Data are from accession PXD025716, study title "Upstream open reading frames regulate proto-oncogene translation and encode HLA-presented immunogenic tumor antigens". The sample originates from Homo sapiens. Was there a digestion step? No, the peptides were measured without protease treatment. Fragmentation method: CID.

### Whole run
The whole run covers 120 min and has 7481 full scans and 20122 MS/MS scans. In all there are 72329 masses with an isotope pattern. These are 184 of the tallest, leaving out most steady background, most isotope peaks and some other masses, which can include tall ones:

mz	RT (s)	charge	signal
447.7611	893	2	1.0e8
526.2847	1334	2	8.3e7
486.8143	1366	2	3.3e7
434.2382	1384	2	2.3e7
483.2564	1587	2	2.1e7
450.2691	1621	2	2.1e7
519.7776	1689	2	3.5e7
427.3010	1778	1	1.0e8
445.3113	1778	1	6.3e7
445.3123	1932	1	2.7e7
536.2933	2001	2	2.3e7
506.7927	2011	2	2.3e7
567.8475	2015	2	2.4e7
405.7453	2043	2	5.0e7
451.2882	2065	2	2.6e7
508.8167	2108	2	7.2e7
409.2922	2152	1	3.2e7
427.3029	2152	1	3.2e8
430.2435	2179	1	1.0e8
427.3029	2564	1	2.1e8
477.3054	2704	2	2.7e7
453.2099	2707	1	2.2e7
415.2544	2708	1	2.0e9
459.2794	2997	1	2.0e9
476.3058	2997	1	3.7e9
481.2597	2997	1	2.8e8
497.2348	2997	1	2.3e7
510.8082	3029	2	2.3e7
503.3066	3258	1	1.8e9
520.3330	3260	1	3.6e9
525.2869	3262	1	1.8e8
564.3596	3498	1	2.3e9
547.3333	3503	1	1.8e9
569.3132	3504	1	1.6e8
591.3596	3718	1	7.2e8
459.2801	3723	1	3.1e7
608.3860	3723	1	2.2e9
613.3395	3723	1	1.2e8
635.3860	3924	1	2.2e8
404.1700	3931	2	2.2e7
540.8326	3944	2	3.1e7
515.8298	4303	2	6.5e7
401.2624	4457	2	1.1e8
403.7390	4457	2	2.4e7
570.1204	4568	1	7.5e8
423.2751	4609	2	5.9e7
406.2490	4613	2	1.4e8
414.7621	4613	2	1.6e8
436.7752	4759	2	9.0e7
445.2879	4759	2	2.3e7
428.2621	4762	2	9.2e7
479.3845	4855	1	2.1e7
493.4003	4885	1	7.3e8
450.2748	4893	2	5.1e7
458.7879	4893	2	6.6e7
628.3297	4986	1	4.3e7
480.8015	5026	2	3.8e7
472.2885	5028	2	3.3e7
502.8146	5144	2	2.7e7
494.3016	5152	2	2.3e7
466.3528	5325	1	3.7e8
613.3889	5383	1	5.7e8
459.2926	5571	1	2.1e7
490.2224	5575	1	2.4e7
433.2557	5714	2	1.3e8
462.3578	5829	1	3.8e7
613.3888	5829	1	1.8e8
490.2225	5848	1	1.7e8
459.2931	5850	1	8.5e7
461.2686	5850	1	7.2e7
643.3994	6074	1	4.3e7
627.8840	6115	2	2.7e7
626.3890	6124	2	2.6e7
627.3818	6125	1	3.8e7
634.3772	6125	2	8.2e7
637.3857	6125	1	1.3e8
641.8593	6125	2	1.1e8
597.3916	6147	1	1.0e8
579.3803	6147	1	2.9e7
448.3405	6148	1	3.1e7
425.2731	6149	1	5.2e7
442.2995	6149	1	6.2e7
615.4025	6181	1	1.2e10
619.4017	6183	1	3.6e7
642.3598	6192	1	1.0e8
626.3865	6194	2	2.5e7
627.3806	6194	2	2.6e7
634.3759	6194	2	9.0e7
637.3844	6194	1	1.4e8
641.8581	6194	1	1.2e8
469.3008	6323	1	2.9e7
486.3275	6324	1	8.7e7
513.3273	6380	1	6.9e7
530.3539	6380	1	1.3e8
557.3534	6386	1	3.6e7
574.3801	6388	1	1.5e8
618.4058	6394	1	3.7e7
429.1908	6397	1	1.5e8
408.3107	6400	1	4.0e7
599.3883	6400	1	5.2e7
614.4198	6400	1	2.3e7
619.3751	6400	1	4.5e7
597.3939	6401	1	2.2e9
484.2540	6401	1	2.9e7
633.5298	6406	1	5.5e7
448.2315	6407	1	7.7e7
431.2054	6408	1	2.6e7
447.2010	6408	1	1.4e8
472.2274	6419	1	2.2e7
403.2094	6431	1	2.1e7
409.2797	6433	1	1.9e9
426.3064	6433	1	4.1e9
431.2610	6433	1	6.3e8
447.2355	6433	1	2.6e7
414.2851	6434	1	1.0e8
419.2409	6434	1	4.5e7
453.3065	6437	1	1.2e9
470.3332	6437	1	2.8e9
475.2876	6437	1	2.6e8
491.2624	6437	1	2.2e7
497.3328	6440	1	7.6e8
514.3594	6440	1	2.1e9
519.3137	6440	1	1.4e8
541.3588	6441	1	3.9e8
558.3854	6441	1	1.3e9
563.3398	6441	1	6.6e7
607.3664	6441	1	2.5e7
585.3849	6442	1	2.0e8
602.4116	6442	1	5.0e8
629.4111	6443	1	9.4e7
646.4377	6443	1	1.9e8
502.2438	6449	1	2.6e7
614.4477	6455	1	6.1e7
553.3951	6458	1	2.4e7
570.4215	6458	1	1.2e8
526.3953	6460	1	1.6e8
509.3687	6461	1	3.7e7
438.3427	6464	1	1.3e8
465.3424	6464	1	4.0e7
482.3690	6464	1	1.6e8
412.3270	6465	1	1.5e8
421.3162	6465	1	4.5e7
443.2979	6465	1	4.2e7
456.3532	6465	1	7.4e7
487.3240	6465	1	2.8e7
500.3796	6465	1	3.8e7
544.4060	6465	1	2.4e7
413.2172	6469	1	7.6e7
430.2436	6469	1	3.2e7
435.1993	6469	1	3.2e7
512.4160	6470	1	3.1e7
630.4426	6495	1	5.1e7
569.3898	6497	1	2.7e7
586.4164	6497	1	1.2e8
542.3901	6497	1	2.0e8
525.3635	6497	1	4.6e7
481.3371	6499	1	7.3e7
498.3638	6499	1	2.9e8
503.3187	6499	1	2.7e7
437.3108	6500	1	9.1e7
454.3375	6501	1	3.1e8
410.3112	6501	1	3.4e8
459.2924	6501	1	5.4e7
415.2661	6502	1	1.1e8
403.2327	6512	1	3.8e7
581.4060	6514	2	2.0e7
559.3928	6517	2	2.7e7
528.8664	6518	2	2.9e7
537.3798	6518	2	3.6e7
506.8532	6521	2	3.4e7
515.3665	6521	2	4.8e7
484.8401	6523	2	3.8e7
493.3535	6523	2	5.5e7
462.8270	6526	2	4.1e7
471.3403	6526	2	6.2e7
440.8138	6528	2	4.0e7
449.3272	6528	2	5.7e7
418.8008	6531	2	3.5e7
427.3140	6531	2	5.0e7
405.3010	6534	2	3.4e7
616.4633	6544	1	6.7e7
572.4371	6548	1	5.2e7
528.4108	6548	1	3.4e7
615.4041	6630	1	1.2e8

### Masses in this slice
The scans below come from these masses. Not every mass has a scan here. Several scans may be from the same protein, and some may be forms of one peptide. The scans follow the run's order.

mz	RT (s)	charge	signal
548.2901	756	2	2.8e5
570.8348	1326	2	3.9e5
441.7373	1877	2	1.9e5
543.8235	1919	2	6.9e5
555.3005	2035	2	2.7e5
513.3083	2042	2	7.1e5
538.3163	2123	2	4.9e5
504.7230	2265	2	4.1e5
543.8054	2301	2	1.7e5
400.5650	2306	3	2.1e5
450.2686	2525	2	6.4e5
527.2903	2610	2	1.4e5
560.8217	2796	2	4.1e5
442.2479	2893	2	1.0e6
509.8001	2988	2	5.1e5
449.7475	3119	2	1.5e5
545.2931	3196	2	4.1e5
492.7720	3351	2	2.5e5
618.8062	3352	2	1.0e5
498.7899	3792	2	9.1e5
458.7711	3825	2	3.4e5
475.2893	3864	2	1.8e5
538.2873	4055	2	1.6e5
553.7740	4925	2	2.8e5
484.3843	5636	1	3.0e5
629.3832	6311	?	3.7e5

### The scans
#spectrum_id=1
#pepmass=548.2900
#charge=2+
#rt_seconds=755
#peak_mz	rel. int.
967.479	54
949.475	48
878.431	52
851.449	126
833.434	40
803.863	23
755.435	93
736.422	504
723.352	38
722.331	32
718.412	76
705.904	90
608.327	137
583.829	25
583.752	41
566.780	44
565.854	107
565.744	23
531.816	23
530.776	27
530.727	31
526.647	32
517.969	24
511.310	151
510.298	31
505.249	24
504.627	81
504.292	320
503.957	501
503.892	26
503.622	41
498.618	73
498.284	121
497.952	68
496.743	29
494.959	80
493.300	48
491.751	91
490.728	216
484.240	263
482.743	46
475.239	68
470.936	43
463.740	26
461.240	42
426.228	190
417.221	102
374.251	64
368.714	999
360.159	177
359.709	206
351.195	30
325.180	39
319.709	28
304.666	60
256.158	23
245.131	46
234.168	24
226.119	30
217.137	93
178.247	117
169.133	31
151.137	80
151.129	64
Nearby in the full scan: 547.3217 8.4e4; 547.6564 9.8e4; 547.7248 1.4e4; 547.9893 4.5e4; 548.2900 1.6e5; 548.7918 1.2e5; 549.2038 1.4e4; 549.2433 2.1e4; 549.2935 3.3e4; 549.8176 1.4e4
Marked peaks:
| m/z | ion |
|---|---|
| 374.251 | y3 +RAK |
| 511.310 | y4 +H |
| 256.158 | y4(2+) |
| 736.422 | y6 +PQ |
| 368.714 | y6(2+) |
| 851.449 | y7 +D |
| 426.228 | y7(2+) |
| 491.751 | y8(2+) +M |
| 245.131 | b2 +IM |
| 360.159 | b3 +D |
| 722.331 | b6 +PQH |
| 878.431 | b7 +R |
| 949.475 | b8 +A |
| 475.239 | b8(2+) |
| 493.300 | y4-H2O |
| 833.434 | y7-H2O |
| 417.221 | y7-H2O(2+) |
| 482.743 | y8-H2O(2+) |
| 217.137 | a2 |
| 226.119 | internal PQ |
Putative peptide: IMDPQHRAK (prob. 0.99)
Source protein: SAM and SH3 domain-containing protein 3 (SASH3, O75995)

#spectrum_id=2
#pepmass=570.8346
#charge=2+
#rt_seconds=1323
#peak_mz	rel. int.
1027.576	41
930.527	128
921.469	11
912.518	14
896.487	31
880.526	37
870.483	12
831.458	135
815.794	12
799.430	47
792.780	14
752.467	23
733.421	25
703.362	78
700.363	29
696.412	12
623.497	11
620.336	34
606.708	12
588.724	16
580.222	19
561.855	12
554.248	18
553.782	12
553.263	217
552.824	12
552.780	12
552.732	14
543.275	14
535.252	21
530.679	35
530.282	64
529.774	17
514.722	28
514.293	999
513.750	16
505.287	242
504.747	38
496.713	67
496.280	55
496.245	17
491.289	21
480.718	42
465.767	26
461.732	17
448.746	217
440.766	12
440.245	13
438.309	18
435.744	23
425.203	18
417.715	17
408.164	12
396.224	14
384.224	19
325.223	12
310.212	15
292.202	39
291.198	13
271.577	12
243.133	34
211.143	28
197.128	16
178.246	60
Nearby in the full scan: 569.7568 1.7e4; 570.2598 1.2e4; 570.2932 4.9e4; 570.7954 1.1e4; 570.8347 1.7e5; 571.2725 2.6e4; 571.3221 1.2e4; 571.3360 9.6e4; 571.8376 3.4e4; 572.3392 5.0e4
Marked peaks:
| m/z | ion |
|---|---|
| 703.362 | y7 |
| 831.458 | y8 +K |
| 930.527 | y9 +V |
| 465.767 | y9(2+) |
| 1027.576 | y10 +P |
| 514.293 | y10(2+) |
| 211.143 | b2 +IP |
| 310.212 | b3 +V |
| 438.309 | b4 +K |
| 752.467 | b7 +KGE |
| 880.526 | b9 +GA |
| 440.766 | b9(2+) |
| 505.287 | b10(2+) +E |
| 243.133 | y2-H2O |
| 912.518 | y9-H2O |
| 292.202 | b3-H2O |
| 496.280 | b10-H2O(2+) |
| 197.128 | internal PV |
| 325.223 | internal PVK |
Putative peptide: IPVKKGEGAEL (prob. 0.99)
Source protein: Insulin-like growth factor-binding protein 7 (IGFBP7, Q16270)

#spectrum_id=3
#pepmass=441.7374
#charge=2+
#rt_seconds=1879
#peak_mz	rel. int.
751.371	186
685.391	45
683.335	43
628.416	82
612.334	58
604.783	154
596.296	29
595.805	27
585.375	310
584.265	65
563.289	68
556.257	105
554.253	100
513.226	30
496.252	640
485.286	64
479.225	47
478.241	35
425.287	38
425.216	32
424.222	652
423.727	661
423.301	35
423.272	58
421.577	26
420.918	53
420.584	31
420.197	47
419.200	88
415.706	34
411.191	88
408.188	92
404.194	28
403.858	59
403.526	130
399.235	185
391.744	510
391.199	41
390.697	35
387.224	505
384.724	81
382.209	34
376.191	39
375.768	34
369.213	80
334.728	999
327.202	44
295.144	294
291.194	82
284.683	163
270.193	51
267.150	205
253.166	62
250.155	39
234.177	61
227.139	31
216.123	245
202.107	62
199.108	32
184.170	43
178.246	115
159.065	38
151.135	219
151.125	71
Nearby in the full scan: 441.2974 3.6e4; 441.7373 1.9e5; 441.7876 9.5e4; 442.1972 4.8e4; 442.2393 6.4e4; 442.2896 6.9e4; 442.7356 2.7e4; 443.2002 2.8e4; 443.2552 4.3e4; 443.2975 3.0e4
Marked peaks:
| m/z | ion |
|---|---|
| 387.224 | y4 |
| 425.216 | b4 |
| 496.252 | b5 +A |
| 751.371 | b8 +PGT |
| 369.213 | y4-H2O |
| 408.188 | b4-NH3 |
| 478.241 | b5-H2O |
| 479.225 | b5-NH3 |
Putative peptide: QPAQAPGTL (prob. 0.80)
Source protein: Coiled-coil domain-containing protein 28B (CCDC28B, Q9BUN5), if the peptide is right

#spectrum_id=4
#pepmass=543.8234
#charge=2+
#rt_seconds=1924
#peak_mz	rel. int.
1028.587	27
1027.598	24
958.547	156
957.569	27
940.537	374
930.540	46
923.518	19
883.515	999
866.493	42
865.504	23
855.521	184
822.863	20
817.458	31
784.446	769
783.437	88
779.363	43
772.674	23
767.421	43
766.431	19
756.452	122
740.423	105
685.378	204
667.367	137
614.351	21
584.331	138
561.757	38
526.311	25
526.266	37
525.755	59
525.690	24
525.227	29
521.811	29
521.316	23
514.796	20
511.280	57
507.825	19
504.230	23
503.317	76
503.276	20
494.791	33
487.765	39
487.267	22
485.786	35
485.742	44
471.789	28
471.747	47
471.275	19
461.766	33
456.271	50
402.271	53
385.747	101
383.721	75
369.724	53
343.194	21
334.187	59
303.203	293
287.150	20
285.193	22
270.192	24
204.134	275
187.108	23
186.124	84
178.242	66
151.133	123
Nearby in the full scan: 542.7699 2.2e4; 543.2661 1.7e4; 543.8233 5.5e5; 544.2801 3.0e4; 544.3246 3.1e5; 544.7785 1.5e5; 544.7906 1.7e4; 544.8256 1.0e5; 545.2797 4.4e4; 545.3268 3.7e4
Marked peaks:
| m/z | ion |
|---|---|
| 204.134 | y2 +GK |
| 303.203 | y3 +V |
| 402.271 | y4 +V |
| 503.317 | y5 +T |
| 817.458 | y7 +WQ |
| 930.540 | y8 +L |
| 270.192 | b2 +RL |
| 456.271 | b3 +W |
| 584.331 | b4 +Q |
| 685.378 | b5 +T |
| 343.194 | b5(2+) |
| 784.446 | b6 +V |
| 883.515 | b7 +V |
| 940.537 | b8 +G |
| 186.124 | y2-H2O |
| 187.108 | y2-NH3 |
| 285.193 | y3-H2O |
| 614.351 | y6-NH3 |
| 667.367 | b5-H2O |
| 334.187 | b5-H2O(2+) |
| 766.431 | b6-H2O |
| 767.421 | b6-NH3 |
| 383.721 | b6-H2O(2+) |
| 865.504 | b7-H2O |
| 866.493 | b7-NH3 |
| 923.518 | b8-NH3 |
| 461.766 | b8-H2O(2+) |
| 756.452 | a6 |
| 855.521 | a7 |
Putative peptide: RLWQTVVGK (prob. 0.99)
Source protein: Serine-threonine kinase receptor-associated protein (STRAP, Q9Y3F4)

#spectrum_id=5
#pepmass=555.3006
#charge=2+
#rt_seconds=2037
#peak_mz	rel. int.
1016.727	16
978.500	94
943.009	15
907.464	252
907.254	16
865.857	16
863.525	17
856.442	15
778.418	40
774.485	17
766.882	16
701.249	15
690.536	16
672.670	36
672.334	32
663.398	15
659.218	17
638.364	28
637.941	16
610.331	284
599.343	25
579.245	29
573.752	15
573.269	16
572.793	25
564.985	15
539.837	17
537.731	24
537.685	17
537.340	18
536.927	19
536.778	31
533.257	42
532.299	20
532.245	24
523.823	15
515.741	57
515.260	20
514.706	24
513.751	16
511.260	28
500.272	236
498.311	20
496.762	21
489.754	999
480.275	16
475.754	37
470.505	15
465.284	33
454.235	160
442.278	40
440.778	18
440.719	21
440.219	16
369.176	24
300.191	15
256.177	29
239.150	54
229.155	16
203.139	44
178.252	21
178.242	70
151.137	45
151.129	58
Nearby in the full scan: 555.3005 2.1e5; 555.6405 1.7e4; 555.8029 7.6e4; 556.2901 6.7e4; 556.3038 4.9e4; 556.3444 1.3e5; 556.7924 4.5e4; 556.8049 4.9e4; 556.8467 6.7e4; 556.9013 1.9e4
Marked peaks:
| m/z | ion |
|---|---|
| 203.139 | y2 +AL |
| 500.272 | y5 +PAE |
| 599.343 | y6 +V |
| 856.442 | y8 +QE |
| 511.260 | b4 |
| 610.331 | b5 +V |
| 778.418 | b7 +PA |
| 907.464 | b8 +E |
| 454.235 | b8(2+) |
| 978.500 | b9 +A |
| 489.754 | b9(2+) |
| 369.176 | internal PAEA |
Putative peptide: RPQEVPAEAL (prob. 0.99)
Source protein: Nischarin (NISCH, Q9Y2I1)

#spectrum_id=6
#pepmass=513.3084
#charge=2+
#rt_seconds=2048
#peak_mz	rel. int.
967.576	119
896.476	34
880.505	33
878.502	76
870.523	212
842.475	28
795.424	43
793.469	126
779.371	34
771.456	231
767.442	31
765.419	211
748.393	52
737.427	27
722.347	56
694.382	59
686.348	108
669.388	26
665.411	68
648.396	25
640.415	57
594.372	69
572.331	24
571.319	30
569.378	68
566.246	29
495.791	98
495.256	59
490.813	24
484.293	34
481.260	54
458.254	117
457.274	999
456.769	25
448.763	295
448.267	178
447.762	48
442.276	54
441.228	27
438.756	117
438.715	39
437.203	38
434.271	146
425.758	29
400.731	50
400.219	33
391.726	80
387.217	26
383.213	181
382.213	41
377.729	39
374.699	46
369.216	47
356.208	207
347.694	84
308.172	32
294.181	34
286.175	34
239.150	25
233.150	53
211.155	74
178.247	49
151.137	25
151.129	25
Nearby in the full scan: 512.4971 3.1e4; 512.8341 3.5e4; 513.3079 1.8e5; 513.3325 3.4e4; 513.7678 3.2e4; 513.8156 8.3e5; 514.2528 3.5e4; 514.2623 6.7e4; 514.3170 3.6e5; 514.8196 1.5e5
Marked peaks:
| m/z | ion |
|---|---|
| 233.150 | y2 +TL |
| 456.769 | y8(2+) |
| 594.372 | b5 |
| 665.411 | b6 +A |
| 793.469 | b7 +Q |
| 447.762 | b8(2+) +T |
| 239.150 | b4-H2O(2+) |
| 438.756 | b8-H2O(2+) |
Putative peptide: IPRQVAQTL (prob. 0.90)
Source protein: Membrane-bound transcription factor site-1 protease (MBTPS1, Q14703)
Likely also present: RVMAPRALL (2+), giving b3 387.217, b4 458.254, y5 569.378, y6 640.415, y7 771.456, y8 870.523

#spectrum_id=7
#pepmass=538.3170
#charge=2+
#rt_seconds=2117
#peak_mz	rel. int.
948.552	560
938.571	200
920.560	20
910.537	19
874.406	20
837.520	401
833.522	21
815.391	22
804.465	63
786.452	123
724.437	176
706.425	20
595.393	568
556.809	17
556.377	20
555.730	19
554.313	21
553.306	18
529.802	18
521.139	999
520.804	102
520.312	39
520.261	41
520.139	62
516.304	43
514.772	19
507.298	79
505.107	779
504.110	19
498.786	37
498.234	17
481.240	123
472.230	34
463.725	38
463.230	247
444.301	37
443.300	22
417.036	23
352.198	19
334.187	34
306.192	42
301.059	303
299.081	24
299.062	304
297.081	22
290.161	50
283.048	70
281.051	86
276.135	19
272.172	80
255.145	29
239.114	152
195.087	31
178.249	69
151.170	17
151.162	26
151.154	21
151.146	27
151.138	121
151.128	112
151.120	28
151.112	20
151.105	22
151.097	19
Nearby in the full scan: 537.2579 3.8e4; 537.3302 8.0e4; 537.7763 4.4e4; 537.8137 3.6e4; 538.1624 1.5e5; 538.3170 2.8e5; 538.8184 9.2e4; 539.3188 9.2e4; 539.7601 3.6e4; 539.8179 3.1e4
Marked peaks:
| m/z | ion |
|---|---|
| 272.172 | y2 +PR |
| 595.393 | y5 +PLI |
| 724.437 | y6 +E |
| 837.520 | y7 +L |
| 938.571 | y8 +T |
| 239.114 | b2 +HT |
| 352.198 | b3 +L |
| 481.240 | b4 +E |
| 804.465 | b7 +PLI |
| 255.145 | y2-NH3 |
| 706.425 | y6-H2O |
| 920.560 | y8-H2O |
| 334.187 | b3-H2O |
| 463.230 | b4-H2O |
| 786.452 | b7-H2O |
| 529.802 | precursor-NH3(2+) |
Putative peptide: HTLEPLIPR (prob. 0.99)
Source protein: Scaffold protein ILK (ILK, Q13418)

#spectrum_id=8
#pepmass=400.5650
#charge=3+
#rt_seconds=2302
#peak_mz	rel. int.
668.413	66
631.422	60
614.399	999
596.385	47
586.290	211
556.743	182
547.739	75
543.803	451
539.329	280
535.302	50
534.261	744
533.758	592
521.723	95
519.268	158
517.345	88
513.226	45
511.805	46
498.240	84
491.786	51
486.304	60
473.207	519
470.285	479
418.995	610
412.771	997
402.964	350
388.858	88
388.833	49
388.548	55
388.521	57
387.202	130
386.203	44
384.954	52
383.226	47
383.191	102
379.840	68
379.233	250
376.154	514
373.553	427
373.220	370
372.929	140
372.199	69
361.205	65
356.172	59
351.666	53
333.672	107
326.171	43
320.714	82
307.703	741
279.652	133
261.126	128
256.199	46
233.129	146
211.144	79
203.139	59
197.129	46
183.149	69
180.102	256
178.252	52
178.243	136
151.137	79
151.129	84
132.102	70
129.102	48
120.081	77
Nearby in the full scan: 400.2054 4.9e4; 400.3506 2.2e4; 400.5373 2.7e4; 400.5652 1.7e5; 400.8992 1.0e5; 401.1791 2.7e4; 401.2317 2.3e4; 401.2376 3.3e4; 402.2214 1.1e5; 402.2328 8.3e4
Marked peaks:
| m/z | ion |
|---|---|
| 517.345 | y4 |
| 614.399 | y5 +P |
| 307.703 | y5(2+) |
| 412.771 | y7(2+) +PL |
| 470.285 | y8(2+) +D |
| 543.803 | y9(2+) +M[Oxidation] |
| 261.126 | b2 +IM[Oxidation] |
| 376.154 | b3 +D |
| 473.207 | b4 +P |
| 586.290 | b5 +L |
| 129.102 | y1-H2O |
| 596.385 | y5-H2O |
| 511.805 | y9-CH4SO(2+) |
| 197.129 | b2-CH4SO |
| 233.129 | a2 |
| 379.233 | precursor-CH4SO(3+) |
| 183.149 | internal PL-CO |
| 211.144 | internal PL |
| 326.171 | internal DPL |
Putative peptide: IM[Oxidation]DPLPLRTK (prob. 0.99)
Source protein: Aryl hydrocarbon receptor (AHR, P35869)

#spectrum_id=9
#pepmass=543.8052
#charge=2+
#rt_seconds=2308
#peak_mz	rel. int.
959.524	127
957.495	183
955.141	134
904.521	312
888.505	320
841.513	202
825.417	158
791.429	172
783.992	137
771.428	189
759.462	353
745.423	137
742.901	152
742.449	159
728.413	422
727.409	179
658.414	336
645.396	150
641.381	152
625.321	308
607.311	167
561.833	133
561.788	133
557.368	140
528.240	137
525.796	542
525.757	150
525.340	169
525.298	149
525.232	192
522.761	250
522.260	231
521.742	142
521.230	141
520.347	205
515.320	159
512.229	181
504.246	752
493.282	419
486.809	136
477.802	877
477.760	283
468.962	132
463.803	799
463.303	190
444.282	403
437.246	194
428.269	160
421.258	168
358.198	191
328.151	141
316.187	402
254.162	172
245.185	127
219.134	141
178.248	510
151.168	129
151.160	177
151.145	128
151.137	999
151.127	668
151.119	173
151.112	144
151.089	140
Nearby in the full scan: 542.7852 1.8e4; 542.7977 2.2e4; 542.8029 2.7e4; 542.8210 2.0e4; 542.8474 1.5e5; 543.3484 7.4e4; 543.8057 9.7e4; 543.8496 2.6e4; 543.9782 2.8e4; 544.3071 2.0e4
Marked peaks:
| m/z | ion |
|---|---|
| 219.134 | y2 +SL |
| 316.187 | y3 +P |
| 444.282 | y4 +K |
| 557.368 | y5 +L |
| 658.414 | y6 +T |
| 759.462 | y7 +T |
| 888.505 | y8 +E |
| 493.282 | y9(2+) +P |
| 328.151 | b3 +TPE |
| 771.428 | b7 |
| 625.321 | b6-H2O |
Putative peptide: TPETTLKPSL (prob. 0.99)
Source protein: Hematopoietic progenitor cell antigen CD34 (CD34, P28906)

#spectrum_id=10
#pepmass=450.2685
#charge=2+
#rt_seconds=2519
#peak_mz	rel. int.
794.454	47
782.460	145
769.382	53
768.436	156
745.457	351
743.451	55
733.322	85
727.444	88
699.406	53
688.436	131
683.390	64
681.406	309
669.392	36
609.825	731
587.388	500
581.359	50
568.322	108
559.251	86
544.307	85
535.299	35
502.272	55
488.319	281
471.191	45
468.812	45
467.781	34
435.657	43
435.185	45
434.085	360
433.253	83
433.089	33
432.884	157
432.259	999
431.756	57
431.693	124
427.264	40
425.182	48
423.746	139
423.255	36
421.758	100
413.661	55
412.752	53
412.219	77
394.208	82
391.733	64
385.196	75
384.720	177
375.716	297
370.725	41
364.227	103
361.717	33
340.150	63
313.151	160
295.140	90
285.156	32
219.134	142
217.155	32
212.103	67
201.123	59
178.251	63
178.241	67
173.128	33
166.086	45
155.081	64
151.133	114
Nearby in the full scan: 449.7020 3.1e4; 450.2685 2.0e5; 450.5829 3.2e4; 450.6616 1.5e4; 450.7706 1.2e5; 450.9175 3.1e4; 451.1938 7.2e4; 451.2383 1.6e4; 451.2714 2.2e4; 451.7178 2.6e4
Marked peaks:
| m/z | ion |
|---|---|
| 219.134 | y2 +SL |
| 488.319 | y4 +RI |
| 587.388 | y5 +V |
| 688.436 | y6 +T |
| 745.457 | y7 +G |
| 421.758 | y8(2+) +P |
| 155.081 | b2 +GP |
| 212.103 | b3 +G |
| 313.151 | b4 +T |
| 412.219 | b5 +V |
| 568.322 | b6 +R |
| 681.406 | b7 +I |
| 768.436 | b8 +S |
| 384.720 | b8(2+) |
| 201.123 | y2-H2O |
| 727.444 | y7-H2O |
| 364.227 | y7-H2O(2+) |
| 412.752 | y8-H2O(2+) |
| 295.140 | b4-H2O |
| 394.208 | b5-H2O |
| 375.716 | b8-H2O(2+) |
| 285.156 | a4 |
Putative peptide: GPGTVRISL (prob. 0.99)
Source protein: Transcription factor p65 (RELA, Q04206)

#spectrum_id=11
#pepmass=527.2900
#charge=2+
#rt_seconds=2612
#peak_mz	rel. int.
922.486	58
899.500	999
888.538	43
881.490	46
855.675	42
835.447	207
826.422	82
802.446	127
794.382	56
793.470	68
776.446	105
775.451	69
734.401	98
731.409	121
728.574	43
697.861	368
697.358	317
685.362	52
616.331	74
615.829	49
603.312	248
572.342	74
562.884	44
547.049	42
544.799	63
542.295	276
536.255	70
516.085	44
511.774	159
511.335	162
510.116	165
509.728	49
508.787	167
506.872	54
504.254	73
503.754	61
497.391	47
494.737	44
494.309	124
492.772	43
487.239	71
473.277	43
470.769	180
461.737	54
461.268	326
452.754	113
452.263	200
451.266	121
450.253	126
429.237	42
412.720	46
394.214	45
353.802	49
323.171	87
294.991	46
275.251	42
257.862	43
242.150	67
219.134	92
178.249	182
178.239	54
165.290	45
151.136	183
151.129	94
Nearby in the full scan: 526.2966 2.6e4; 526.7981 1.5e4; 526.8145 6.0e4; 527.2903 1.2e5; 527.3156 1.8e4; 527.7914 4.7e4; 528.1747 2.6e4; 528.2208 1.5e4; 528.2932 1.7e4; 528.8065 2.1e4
Marked peaks:
| m/z | ion |
|---|---|
| 219.134 | y2 +SL |
| 603.312 | y5 +PWT |
| 731.409 | y6 +K |
| 802.446 | y7 +A |
| 899.500 | y8 +P |
| 450.253 | y8(2+) |
| 323.171 | b4 |
| 451.266 | b5 +K |
| 734.401 | b7 +PW |
| 835.447 | b8 +T |
| 922.486 | b9 +S |
| 881.490 | y8-H2O |
Putative peptide: GPPAKPWTSL (prob. 0.99)
Source protein: Katanin-interacting protein (KATNIP, O60303)

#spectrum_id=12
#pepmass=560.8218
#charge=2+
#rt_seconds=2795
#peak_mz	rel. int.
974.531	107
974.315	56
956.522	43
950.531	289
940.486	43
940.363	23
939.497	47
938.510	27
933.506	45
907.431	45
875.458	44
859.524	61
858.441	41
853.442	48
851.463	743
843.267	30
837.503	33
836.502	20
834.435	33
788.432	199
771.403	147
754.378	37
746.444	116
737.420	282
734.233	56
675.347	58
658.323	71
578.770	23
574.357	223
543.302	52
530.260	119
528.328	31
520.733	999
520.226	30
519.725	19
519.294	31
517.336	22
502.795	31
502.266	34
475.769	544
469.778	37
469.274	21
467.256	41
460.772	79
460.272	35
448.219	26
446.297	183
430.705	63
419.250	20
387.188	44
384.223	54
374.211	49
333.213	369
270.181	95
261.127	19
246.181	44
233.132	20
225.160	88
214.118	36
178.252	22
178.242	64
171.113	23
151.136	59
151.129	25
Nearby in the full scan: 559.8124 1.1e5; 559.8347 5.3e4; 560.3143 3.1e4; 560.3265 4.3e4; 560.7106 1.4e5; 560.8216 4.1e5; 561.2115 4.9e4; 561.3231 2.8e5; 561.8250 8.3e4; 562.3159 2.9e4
Marked peaks:
| m/z | ion |
|---|---|
| 246.181 | y2 +VK |
| 333.213 | y3 +S |
| 446.297 | y4 +I |
| 574.357 | y5 +Q |
| 737.420 | y6 +Y |
| 851.463 | y7 +N |
| 950.531 | y8 +V |
| 475.769 | y8(2+) |
| 171.113 | b2 +GL |
| 270.181 | b3 +V |
| 384.223 | b4 +N |
| 675.347 | b6 +YQ |
| 788.432 | b7 +I |
| 875.458 | b8 +S |
| 974.531 | b9 +V |
| 834.435 | y7-NH3 |
| 933.506 | y8-NH3 |
| 467.256 | y8-NH3(2+) |
| 530.260 | b5-NH3 |
| 658.323 | b6-NH3 |
| 771.403 | b7-NH3 |
| 858.441 | b8-NH3 |
| 956.522 | b9-H2O |
| 214.118 | internal VN |
Putative peptide: GLVNYQISVK (prob. 0.99)
Source protein: Beta-glucuronidase (GUSB, P08236)

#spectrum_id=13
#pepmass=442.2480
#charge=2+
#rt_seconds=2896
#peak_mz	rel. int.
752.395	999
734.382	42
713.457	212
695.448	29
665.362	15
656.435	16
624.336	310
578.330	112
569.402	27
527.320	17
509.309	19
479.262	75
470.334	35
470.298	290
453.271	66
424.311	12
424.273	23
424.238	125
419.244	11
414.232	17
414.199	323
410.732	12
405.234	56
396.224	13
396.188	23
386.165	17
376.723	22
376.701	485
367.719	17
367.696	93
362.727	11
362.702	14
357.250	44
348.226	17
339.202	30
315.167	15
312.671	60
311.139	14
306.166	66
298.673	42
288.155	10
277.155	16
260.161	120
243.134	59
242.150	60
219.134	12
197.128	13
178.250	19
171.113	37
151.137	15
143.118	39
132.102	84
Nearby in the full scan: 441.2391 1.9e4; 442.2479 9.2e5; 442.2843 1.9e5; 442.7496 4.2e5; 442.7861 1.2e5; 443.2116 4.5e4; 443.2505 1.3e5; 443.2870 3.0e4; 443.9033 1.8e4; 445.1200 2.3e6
Marked peaks:
| m/z | ion |
|---|---|
| 132.102 | y1 +I |
| 260.161 | y2 +Q |
| 470.298 | y4 +PI |
| 171.113 | b2 +GL |
| 414.199 | b4 +EN |
| 624.336 | b6 +PI |
| 752.395 | b7 +Q |
| 242.150 | y2-H2O |
| 243.134 | y2-NH3 |
| 453.271 | y4-NH3 |
| 396.188 | b4-H2O |
| 734.382 | b7-H2O |
| 143.118 | a2 |
| 339.202 | internal PIQ |
Putative peptide: GLENPIQI (prob. 0.50) / SPTQPIQL (prob. 0.25)
The fragments do not clearly separate these candidates.

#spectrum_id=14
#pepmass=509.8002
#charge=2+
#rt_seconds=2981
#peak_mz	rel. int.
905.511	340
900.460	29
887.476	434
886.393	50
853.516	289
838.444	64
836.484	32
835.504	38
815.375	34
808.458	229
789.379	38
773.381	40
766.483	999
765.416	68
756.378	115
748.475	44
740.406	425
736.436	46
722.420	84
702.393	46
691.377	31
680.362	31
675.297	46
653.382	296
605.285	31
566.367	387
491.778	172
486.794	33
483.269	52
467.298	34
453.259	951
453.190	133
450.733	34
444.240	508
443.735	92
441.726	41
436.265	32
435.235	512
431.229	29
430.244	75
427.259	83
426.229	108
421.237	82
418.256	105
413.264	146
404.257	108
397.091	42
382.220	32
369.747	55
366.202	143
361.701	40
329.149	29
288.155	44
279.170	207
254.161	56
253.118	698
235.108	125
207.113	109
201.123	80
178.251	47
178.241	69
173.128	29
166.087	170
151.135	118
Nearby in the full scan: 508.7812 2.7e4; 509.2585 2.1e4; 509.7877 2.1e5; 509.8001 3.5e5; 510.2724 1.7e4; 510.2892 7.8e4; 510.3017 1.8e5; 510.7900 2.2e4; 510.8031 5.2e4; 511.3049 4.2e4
Marked peaks:
| m/z | ion |
|---|---|
| 166.087 | y1 +F |
| 253.118 | y2 +S |
| 366.202 | y3 +I |
| 680.362 | y6 +QVS |
| 808.458 | y7 +K |
| 905.511 | y8 +P |
| 453.259 | y8(2+) |
| 467.298 | b4 |
| 566.367 | b5 +V |
| 766.483 | b7 +SI |
| 853.516 | b8 +S |
| 427.259 | b8(2+) |
| 235.108 | y2-H2O |
| 748.475 | b7-H2O |
| 835.504 | b8-H2O |
| 836.484 | b8-NH3 |
| 418.256 | b8-H2O(2+) |
| 173.128 | internal SI-CO |
| 201.123 | internal SI |
| 288.155 | internal SIS |
Putative peptide: IPKQVSISF (prob. 0.99)
Source protein: 60S ribosomal export protein NMD3 (NMD3, Q96D46)
Likely also present: RPQTGLSFL (2+), giving b2 254.161, y2 279.170, b3 382.220, b4 483.269, b7 740.406, y7 765.416, b8 887.476

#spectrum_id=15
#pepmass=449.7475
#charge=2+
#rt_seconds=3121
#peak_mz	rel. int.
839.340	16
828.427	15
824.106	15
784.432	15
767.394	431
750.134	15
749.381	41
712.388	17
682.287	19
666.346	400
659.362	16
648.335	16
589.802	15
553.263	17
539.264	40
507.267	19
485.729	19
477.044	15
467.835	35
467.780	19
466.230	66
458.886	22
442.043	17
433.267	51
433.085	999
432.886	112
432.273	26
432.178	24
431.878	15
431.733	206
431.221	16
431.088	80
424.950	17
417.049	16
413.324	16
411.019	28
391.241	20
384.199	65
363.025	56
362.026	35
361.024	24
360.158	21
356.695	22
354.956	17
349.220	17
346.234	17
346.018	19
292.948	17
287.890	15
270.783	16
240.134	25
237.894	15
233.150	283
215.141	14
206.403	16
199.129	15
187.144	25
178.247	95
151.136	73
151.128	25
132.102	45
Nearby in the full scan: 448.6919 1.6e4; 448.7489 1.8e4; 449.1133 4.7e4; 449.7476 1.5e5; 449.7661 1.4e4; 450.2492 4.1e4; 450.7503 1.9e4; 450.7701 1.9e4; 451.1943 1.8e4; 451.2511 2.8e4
Marked peaks:
| m/z | ion |
|---|---|
| 132.102 | y1 +L |
| 233.150 | y2 +T |
| 346.234 | y3 +I |
| 433.267 | y4 +S |
| 659.362 | y6 +PE |
| 240.134 | b3 +APA |
| 466.230 | b5 +PE |
| 553.263 | b6 +S |
| 666.346 | b7 +I |
| 767.394 | b8 +T |
| 215.141 | y2-H2O |
| 712.388 | y7-H2O |
| 648.335 | b7-H2O |
| 749.381 | b8-H2O |
Putative peptide: APAPESITL (prob. 0.99)
Source protein: Chromodomain-helicase-DNA-binding protein 8 (CHD8, Q9HCK8)

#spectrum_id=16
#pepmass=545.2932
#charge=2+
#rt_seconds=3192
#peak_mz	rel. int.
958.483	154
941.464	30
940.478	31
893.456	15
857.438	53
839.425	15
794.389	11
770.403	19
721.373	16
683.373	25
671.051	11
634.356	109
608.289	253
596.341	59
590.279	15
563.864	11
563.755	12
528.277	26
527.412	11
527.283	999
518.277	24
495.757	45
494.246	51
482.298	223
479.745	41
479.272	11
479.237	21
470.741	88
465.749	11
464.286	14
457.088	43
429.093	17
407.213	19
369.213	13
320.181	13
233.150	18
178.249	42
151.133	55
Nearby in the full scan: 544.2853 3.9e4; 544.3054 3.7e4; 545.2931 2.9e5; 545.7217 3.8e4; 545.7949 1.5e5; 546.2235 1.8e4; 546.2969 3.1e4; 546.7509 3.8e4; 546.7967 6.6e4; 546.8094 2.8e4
Marked peaks:
| m/z | ion |
|---|---|
| 233.150 | y2 +TL |
| 320.181 | y3 +S |
| 407.213 | y4 +S |
| 494.246 | y5 +S |
| 608.289 | y6 +N |
| 721.373 | y7 +I |
| 369.213 | b4 |
| 482.298 | b5 +I |
| 596.341 | b6 +N |
| 683.373 | b7 +S |
| 770.403 | b8 +S |
| 857.438 | b9 +S |
| 958.483 | b10 +T |
| 590.279 | y6-H2O |
| 464.286 | b5-H2O |
| 839.425 | b9-H2O |
| 940.478 | b10-H2O |
| 941.464 | b10-NH3 |
Putative peptide: APSLINSSSTL (prob. 0.99)
Source protein: Isoleucine--tRNA ligase, cytoplasmic (IARS1, P41252)

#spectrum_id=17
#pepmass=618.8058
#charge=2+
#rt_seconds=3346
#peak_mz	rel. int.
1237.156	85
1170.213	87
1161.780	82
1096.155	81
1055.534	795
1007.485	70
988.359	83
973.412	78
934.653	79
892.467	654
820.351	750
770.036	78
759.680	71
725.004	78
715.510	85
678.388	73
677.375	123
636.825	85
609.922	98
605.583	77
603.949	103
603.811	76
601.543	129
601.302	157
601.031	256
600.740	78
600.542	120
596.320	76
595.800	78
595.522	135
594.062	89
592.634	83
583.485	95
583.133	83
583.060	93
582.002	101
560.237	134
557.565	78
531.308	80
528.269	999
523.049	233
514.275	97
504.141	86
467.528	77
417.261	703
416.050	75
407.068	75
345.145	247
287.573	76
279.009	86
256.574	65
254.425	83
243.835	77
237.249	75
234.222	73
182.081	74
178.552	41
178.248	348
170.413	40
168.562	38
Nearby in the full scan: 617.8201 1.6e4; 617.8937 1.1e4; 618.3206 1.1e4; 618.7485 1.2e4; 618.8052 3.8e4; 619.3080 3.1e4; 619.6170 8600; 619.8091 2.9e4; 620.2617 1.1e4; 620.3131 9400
Marked peaks:
| m/z | ion |
|---|---|
| 182.081 | y1 +Y |
| 345.145 | y2 +Y |
| 560.237 | y4 +SQ |
| 820.351 | y6 +PY |
| 417.261 | b3 +RLF |
| 677.375 | b5 +PY |
| 892.467 | b7 +SQ |
| 1055.534 | b8 +Y |
| 528.269 | b8(2+) |
Putative peptide: RLFPYSQYY (prob. 0.99)
Source protein: DNA primase small subunit (PRIM1, P49642)

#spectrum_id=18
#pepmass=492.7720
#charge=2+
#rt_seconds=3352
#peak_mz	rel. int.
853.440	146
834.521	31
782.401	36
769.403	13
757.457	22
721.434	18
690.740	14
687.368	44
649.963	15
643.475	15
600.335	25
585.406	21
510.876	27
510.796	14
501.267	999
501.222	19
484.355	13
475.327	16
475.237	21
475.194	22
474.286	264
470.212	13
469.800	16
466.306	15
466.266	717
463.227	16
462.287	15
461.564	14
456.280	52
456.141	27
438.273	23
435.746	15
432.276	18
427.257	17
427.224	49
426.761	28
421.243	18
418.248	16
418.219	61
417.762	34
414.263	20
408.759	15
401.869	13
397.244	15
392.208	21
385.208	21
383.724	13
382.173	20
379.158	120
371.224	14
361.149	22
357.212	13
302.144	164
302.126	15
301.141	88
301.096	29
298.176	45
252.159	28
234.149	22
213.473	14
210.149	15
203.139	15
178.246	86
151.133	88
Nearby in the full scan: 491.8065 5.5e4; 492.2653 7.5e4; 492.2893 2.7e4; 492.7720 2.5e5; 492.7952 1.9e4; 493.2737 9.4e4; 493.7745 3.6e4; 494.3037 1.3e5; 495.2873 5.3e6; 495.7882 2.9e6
Marked peaks:
| m/z | ion |
|---|---|
| 203.139 | y2 +AL |
| 501.267 | y6 |
| 600.335 | y7 +V |
| 687.368 | y8 +S |
| 298.176 | b3 +SPI |
| 385.208 | b4 +S |
| 782.401 | b9 |
| 853.440 | b10 +A |
| 466.266 | b5-H2O |
| 357.212 | a4 |
| 397.244 | internal PISV |
Putative peptide: SPISVPGGSAL (prob. 0.99)
Source protein: Host cell factor 1 (HCFC1, P51610)

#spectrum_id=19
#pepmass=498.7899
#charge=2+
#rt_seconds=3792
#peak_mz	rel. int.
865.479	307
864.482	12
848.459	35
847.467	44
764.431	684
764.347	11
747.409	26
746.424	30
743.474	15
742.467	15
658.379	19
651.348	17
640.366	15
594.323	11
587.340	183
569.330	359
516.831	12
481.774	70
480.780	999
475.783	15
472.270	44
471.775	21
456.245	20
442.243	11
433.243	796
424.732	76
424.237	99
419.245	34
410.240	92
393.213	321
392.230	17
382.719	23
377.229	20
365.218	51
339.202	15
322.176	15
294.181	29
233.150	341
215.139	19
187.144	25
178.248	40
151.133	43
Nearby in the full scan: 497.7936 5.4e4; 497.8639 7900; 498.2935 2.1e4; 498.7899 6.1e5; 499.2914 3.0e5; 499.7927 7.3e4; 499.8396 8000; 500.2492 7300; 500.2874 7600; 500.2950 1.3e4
Marked peaks:
| m/z | ion |
|---|---|
| 233.150 | y2 +TL |
| 587.340 | y6 |
| 658.379 | y7 +A |
| 339.202 | b3 +QPL |
| 410.240 | b4 +A |
| 594.323 | b6 +PS |
| 651.348 | b7 +G |
| 764.431 | b8 +L |
| 865.479 | b9 +T |
| 215.139 | y2-H2O |
| 569.330 | y6-H2O |
| 640.366 | y7-H2O |
| 322.176 | b3-NH3 |
| 392.230 | b4-H2O |
| 393.213 | b4-NH3 |
| 746.424 | b8-H2O |
| 747.409 | b8-NH3 |
| 847.467 | b9-H2O |
| 848.459 | b9-NH3 |
| 456.245 | internal PSGLT |
Putative peptide: QPLAPSGLTL (prob. 0.99)
Source protein: Rhomboid domain-containing protein 2 (RHBDD2, Q6NTF9)

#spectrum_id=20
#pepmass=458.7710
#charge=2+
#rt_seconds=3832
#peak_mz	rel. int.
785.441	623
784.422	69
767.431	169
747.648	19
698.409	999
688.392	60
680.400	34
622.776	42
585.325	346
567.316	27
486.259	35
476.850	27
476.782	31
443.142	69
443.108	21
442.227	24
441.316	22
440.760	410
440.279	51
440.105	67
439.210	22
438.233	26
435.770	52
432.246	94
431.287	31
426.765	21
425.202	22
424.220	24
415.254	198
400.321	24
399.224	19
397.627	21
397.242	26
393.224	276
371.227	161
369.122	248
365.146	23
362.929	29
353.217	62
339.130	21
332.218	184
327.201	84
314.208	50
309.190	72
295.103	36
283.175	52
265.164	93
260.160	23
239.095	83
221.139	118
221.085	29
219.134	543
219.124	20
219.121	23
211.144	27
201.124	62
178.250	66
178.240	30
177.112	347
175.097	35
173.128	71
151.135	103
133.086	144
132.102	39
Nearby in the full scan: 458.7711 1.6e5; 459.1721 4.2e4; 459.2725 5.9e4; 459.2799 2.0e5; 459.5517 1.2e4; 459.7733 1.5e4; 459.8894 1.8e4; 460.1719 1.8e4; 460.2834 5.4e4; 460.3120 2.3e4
Marked peaks:
| m/z | ion |
|---|---|
| 132.102 | y1 +I |
| 219.134 | y2 +S |
| 332.218 | y3 +I |
| 431.287 | y4 +V |
| 371.227 | b3 +KEI |
| 486.259 | b4 +D |
| 585.325 | b5 +V |
| 698.409 | b6 +I |
| 785.441 | b7 +S |
| 393.224 | b7(2+) |
| 201.124 | y2-H2O |
| 314.208 | y3-H2O |
| 353.217 | b3-H2O |
| 567.316 | b5-H2O |
| 680.400 | b6-H2O |
| 767.431 | b7-H2O |
Putative peptide: KEIDVISI (prob. 0.45) / EIKDVLSL (prob. 0.20) / IPTSSVLSL (prob. 0.20)
The fragments do not clearly separate these candidates.

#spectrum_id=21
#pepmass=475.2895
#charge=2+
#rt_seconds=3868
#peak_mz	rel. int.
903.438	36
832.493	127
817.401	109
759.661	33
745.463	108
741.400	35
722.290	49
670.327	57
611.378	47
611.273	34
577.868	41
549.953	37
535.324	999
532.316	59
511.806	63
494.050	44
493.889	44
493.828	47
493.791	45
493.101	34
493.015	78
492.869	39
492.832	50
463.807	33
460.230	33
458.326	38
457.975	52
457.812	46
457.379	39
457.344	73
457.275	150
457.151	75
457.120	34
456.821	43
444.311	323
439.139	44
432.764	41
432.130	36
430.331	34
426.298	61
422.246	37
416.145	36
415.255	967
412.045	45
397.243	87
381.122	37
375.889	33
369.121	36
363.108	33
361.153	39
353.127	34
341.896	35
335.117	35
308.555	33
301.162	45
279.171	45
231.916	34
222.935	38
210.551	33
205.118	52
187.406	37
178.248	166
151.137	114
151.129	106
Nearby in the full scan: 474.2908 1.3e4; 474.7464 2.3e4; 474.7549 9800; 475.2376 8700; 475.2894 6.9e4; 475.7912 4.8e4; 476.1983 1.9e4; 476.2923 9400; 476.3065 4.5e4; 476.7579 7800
Marked peaks:
| m/z | ion |
|---|---|
| 205.118 | y2 +SV |
| 415.255 | y4 +PL |
| 611.378 | y6 +PV |
| 535.324 | b5 |
| 745.463 | b7 +PL |
| 832.493 | b8 +S |
| 397.243 | y4-H2O |
Putative peptide: LPQPVPLSV (prob. 0.90)
Source protein: Ubiquitin carboxyl-terminal hydrolase 37 (USP37, Q86T82)

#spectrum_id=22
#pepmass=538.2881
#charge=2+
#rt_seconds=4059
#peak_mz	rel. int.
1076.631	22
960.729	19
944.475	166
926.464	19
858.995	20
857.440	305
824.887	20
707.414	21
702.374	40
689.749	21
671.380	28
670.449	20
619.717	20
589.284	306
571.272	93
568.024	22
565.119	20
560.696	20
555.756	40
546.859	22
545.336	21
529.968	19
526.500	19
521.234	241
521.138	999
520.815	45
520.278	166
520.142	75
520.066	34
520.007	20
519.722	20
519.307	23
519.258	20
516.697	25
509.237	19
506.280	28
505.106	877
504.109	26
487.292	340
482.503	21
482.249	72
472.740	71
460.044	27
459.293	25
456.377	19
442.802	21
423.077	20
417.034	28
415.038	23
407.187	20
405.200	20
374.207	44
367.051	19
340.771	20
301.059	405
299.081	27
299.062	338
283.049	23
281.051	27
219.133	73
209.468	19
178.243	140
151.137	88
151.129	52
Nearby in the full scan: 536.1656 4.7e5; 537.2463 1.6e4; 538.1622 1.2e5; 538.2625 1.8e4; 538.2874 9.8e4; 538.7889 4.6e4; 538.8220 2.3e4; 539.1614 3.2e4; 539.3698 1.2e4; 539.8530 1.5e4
Marked peaks:
| m/z | ion |
|---|---|
| 219.133 | y2 +SL |
| 405.200 | y4 +GE |
| 589.284 | y6 +PS |
| 702.374 | y7 +L |
| 374.207 | b3 +LPY |
| 487.292 | b4 +L |
| 671.380 | b6 +PS |
| 857.440 | b8 +GE |
| 944.475 | b9 +S |
| 571.272 | y6-H2O |
| 926.464 | b9-H2O |
Putative peptide: LPYLPSGESL (prob. 0.99)
Source protein: Proteasomal ubiquitin receptor ADRM1 (ADRM1, Q16186)

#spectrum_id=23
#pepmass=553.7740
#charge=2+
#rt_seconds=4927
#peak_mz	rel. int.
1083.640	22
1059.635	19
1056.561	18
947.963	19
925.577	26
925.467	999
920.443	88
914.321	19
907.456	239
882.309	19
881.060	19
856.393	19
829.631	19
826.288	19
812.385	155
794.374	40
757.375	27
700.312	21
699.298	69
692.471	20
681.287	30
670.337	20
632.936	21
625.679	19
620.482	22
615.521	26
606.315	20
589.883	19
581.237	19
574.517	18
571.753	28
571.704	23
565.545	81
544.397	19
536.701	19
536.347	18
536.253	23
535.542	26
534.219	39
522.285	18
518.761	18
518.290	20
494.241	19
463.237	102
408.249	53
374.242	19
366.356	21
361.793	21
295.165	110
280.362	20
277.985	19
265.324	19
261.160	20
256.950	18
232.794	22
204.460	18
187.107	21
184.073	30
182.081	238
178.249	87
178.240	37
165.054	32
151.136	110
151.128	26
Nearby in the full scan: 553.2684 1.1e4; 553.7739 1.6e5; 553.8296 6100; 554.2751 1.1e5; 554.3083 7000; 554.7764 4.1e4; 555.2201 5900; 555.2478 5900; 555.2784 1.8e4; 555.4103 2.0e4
Marked peaks:
| m/z | ion |
|---|---|
| 182.081 | y1 +Y |
| 295.165 | y2 +L |
| 408.249 | y3 +L |
| 757.375 | y6 +SDF |
| 920.443 | y7 +Y |
| 187.107 | b2 +SV |
| 699.298 | b6 |
| 812.385 | b7 +L |
| 925.467 | b8 +L |
| 534.219 | b5-H2O |
| 681.287 | b6-H2O |
| 794.374 | b7-H2O |
| 907.456 | b8-H2O |
| 261.160 | internal FL |
| 374.242 | internal FLL |
Putative peptide: SVYSDFLLY (prob. 0.99)
Source protein: Cathepsin B (CTSB, P07858)

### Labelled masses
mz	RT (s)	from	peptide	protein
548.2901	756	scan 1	IMDPQHRAK	SASH3
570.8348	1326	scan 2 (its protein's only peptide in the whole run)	IPVKKGEGAEL	IGFBP7 (rests on one peptide)
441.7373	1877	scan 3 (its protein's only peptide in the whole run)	QPAQAPGTL (uncertain)	CCDC28B, if the peptide is right (rests on one peptide)
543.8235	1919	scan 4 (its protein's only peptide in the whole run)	RLWQTVVGK	STRAP (rests on one peptide)
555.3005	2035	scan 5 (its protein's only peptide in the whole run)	RPQEVPAEAL	NISCH (rests on one peptide)
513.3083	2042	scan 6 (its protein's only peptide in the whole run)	IPRQVAQTL	MBTPS1 (rests on one peptide)
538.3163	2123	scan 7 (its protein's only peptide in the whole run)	HTLEPLIPR	ILK (rests on one peptide)
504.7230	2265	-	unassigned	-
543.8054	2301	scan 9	TPETTLKPSL	CD34
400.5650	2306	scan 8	IM[Oxidation]DPLPLRTK	AHR
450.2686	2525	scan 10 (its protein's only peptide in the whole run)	GPGTVRISL	RELA (rests on one peptide)
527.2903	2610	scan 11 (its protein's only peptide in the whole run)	GPPAKPWTSL	KATNIP (rests on one peptide)
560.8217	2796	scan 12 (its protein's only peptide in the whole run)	GLVNYQISVK	GUSB (rests on one peptide)
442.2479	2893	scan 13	GLENPIQI (uncertain)	-
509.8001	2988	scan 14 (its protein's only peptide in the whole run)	IPKQVSISF	NMD3 (rests on one peptide)
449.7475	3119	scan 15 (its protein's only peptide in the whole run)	APAPESITL	CHD8 (rests on one peptide)
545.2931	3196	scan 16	APSLINSSSTL	IARS1
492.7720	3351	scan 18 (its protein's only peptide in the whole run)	SPISVPGGSAL	HCFC1 (rests on one peptide)
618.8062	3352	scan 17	RLFPYSQYY	PRIM1
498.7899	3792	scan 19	QPLAPSGLTL	RHBDD2
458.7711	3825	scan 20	KEIDVISI (only a guess)	-
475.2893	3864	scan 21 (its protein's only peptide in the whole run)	LPQPVPLSV	USP37 (rests on one peptide)
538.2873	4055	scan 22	LPYLPSGESL	ADRM1
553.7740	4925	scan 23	SVYSDFLLY	CTSB
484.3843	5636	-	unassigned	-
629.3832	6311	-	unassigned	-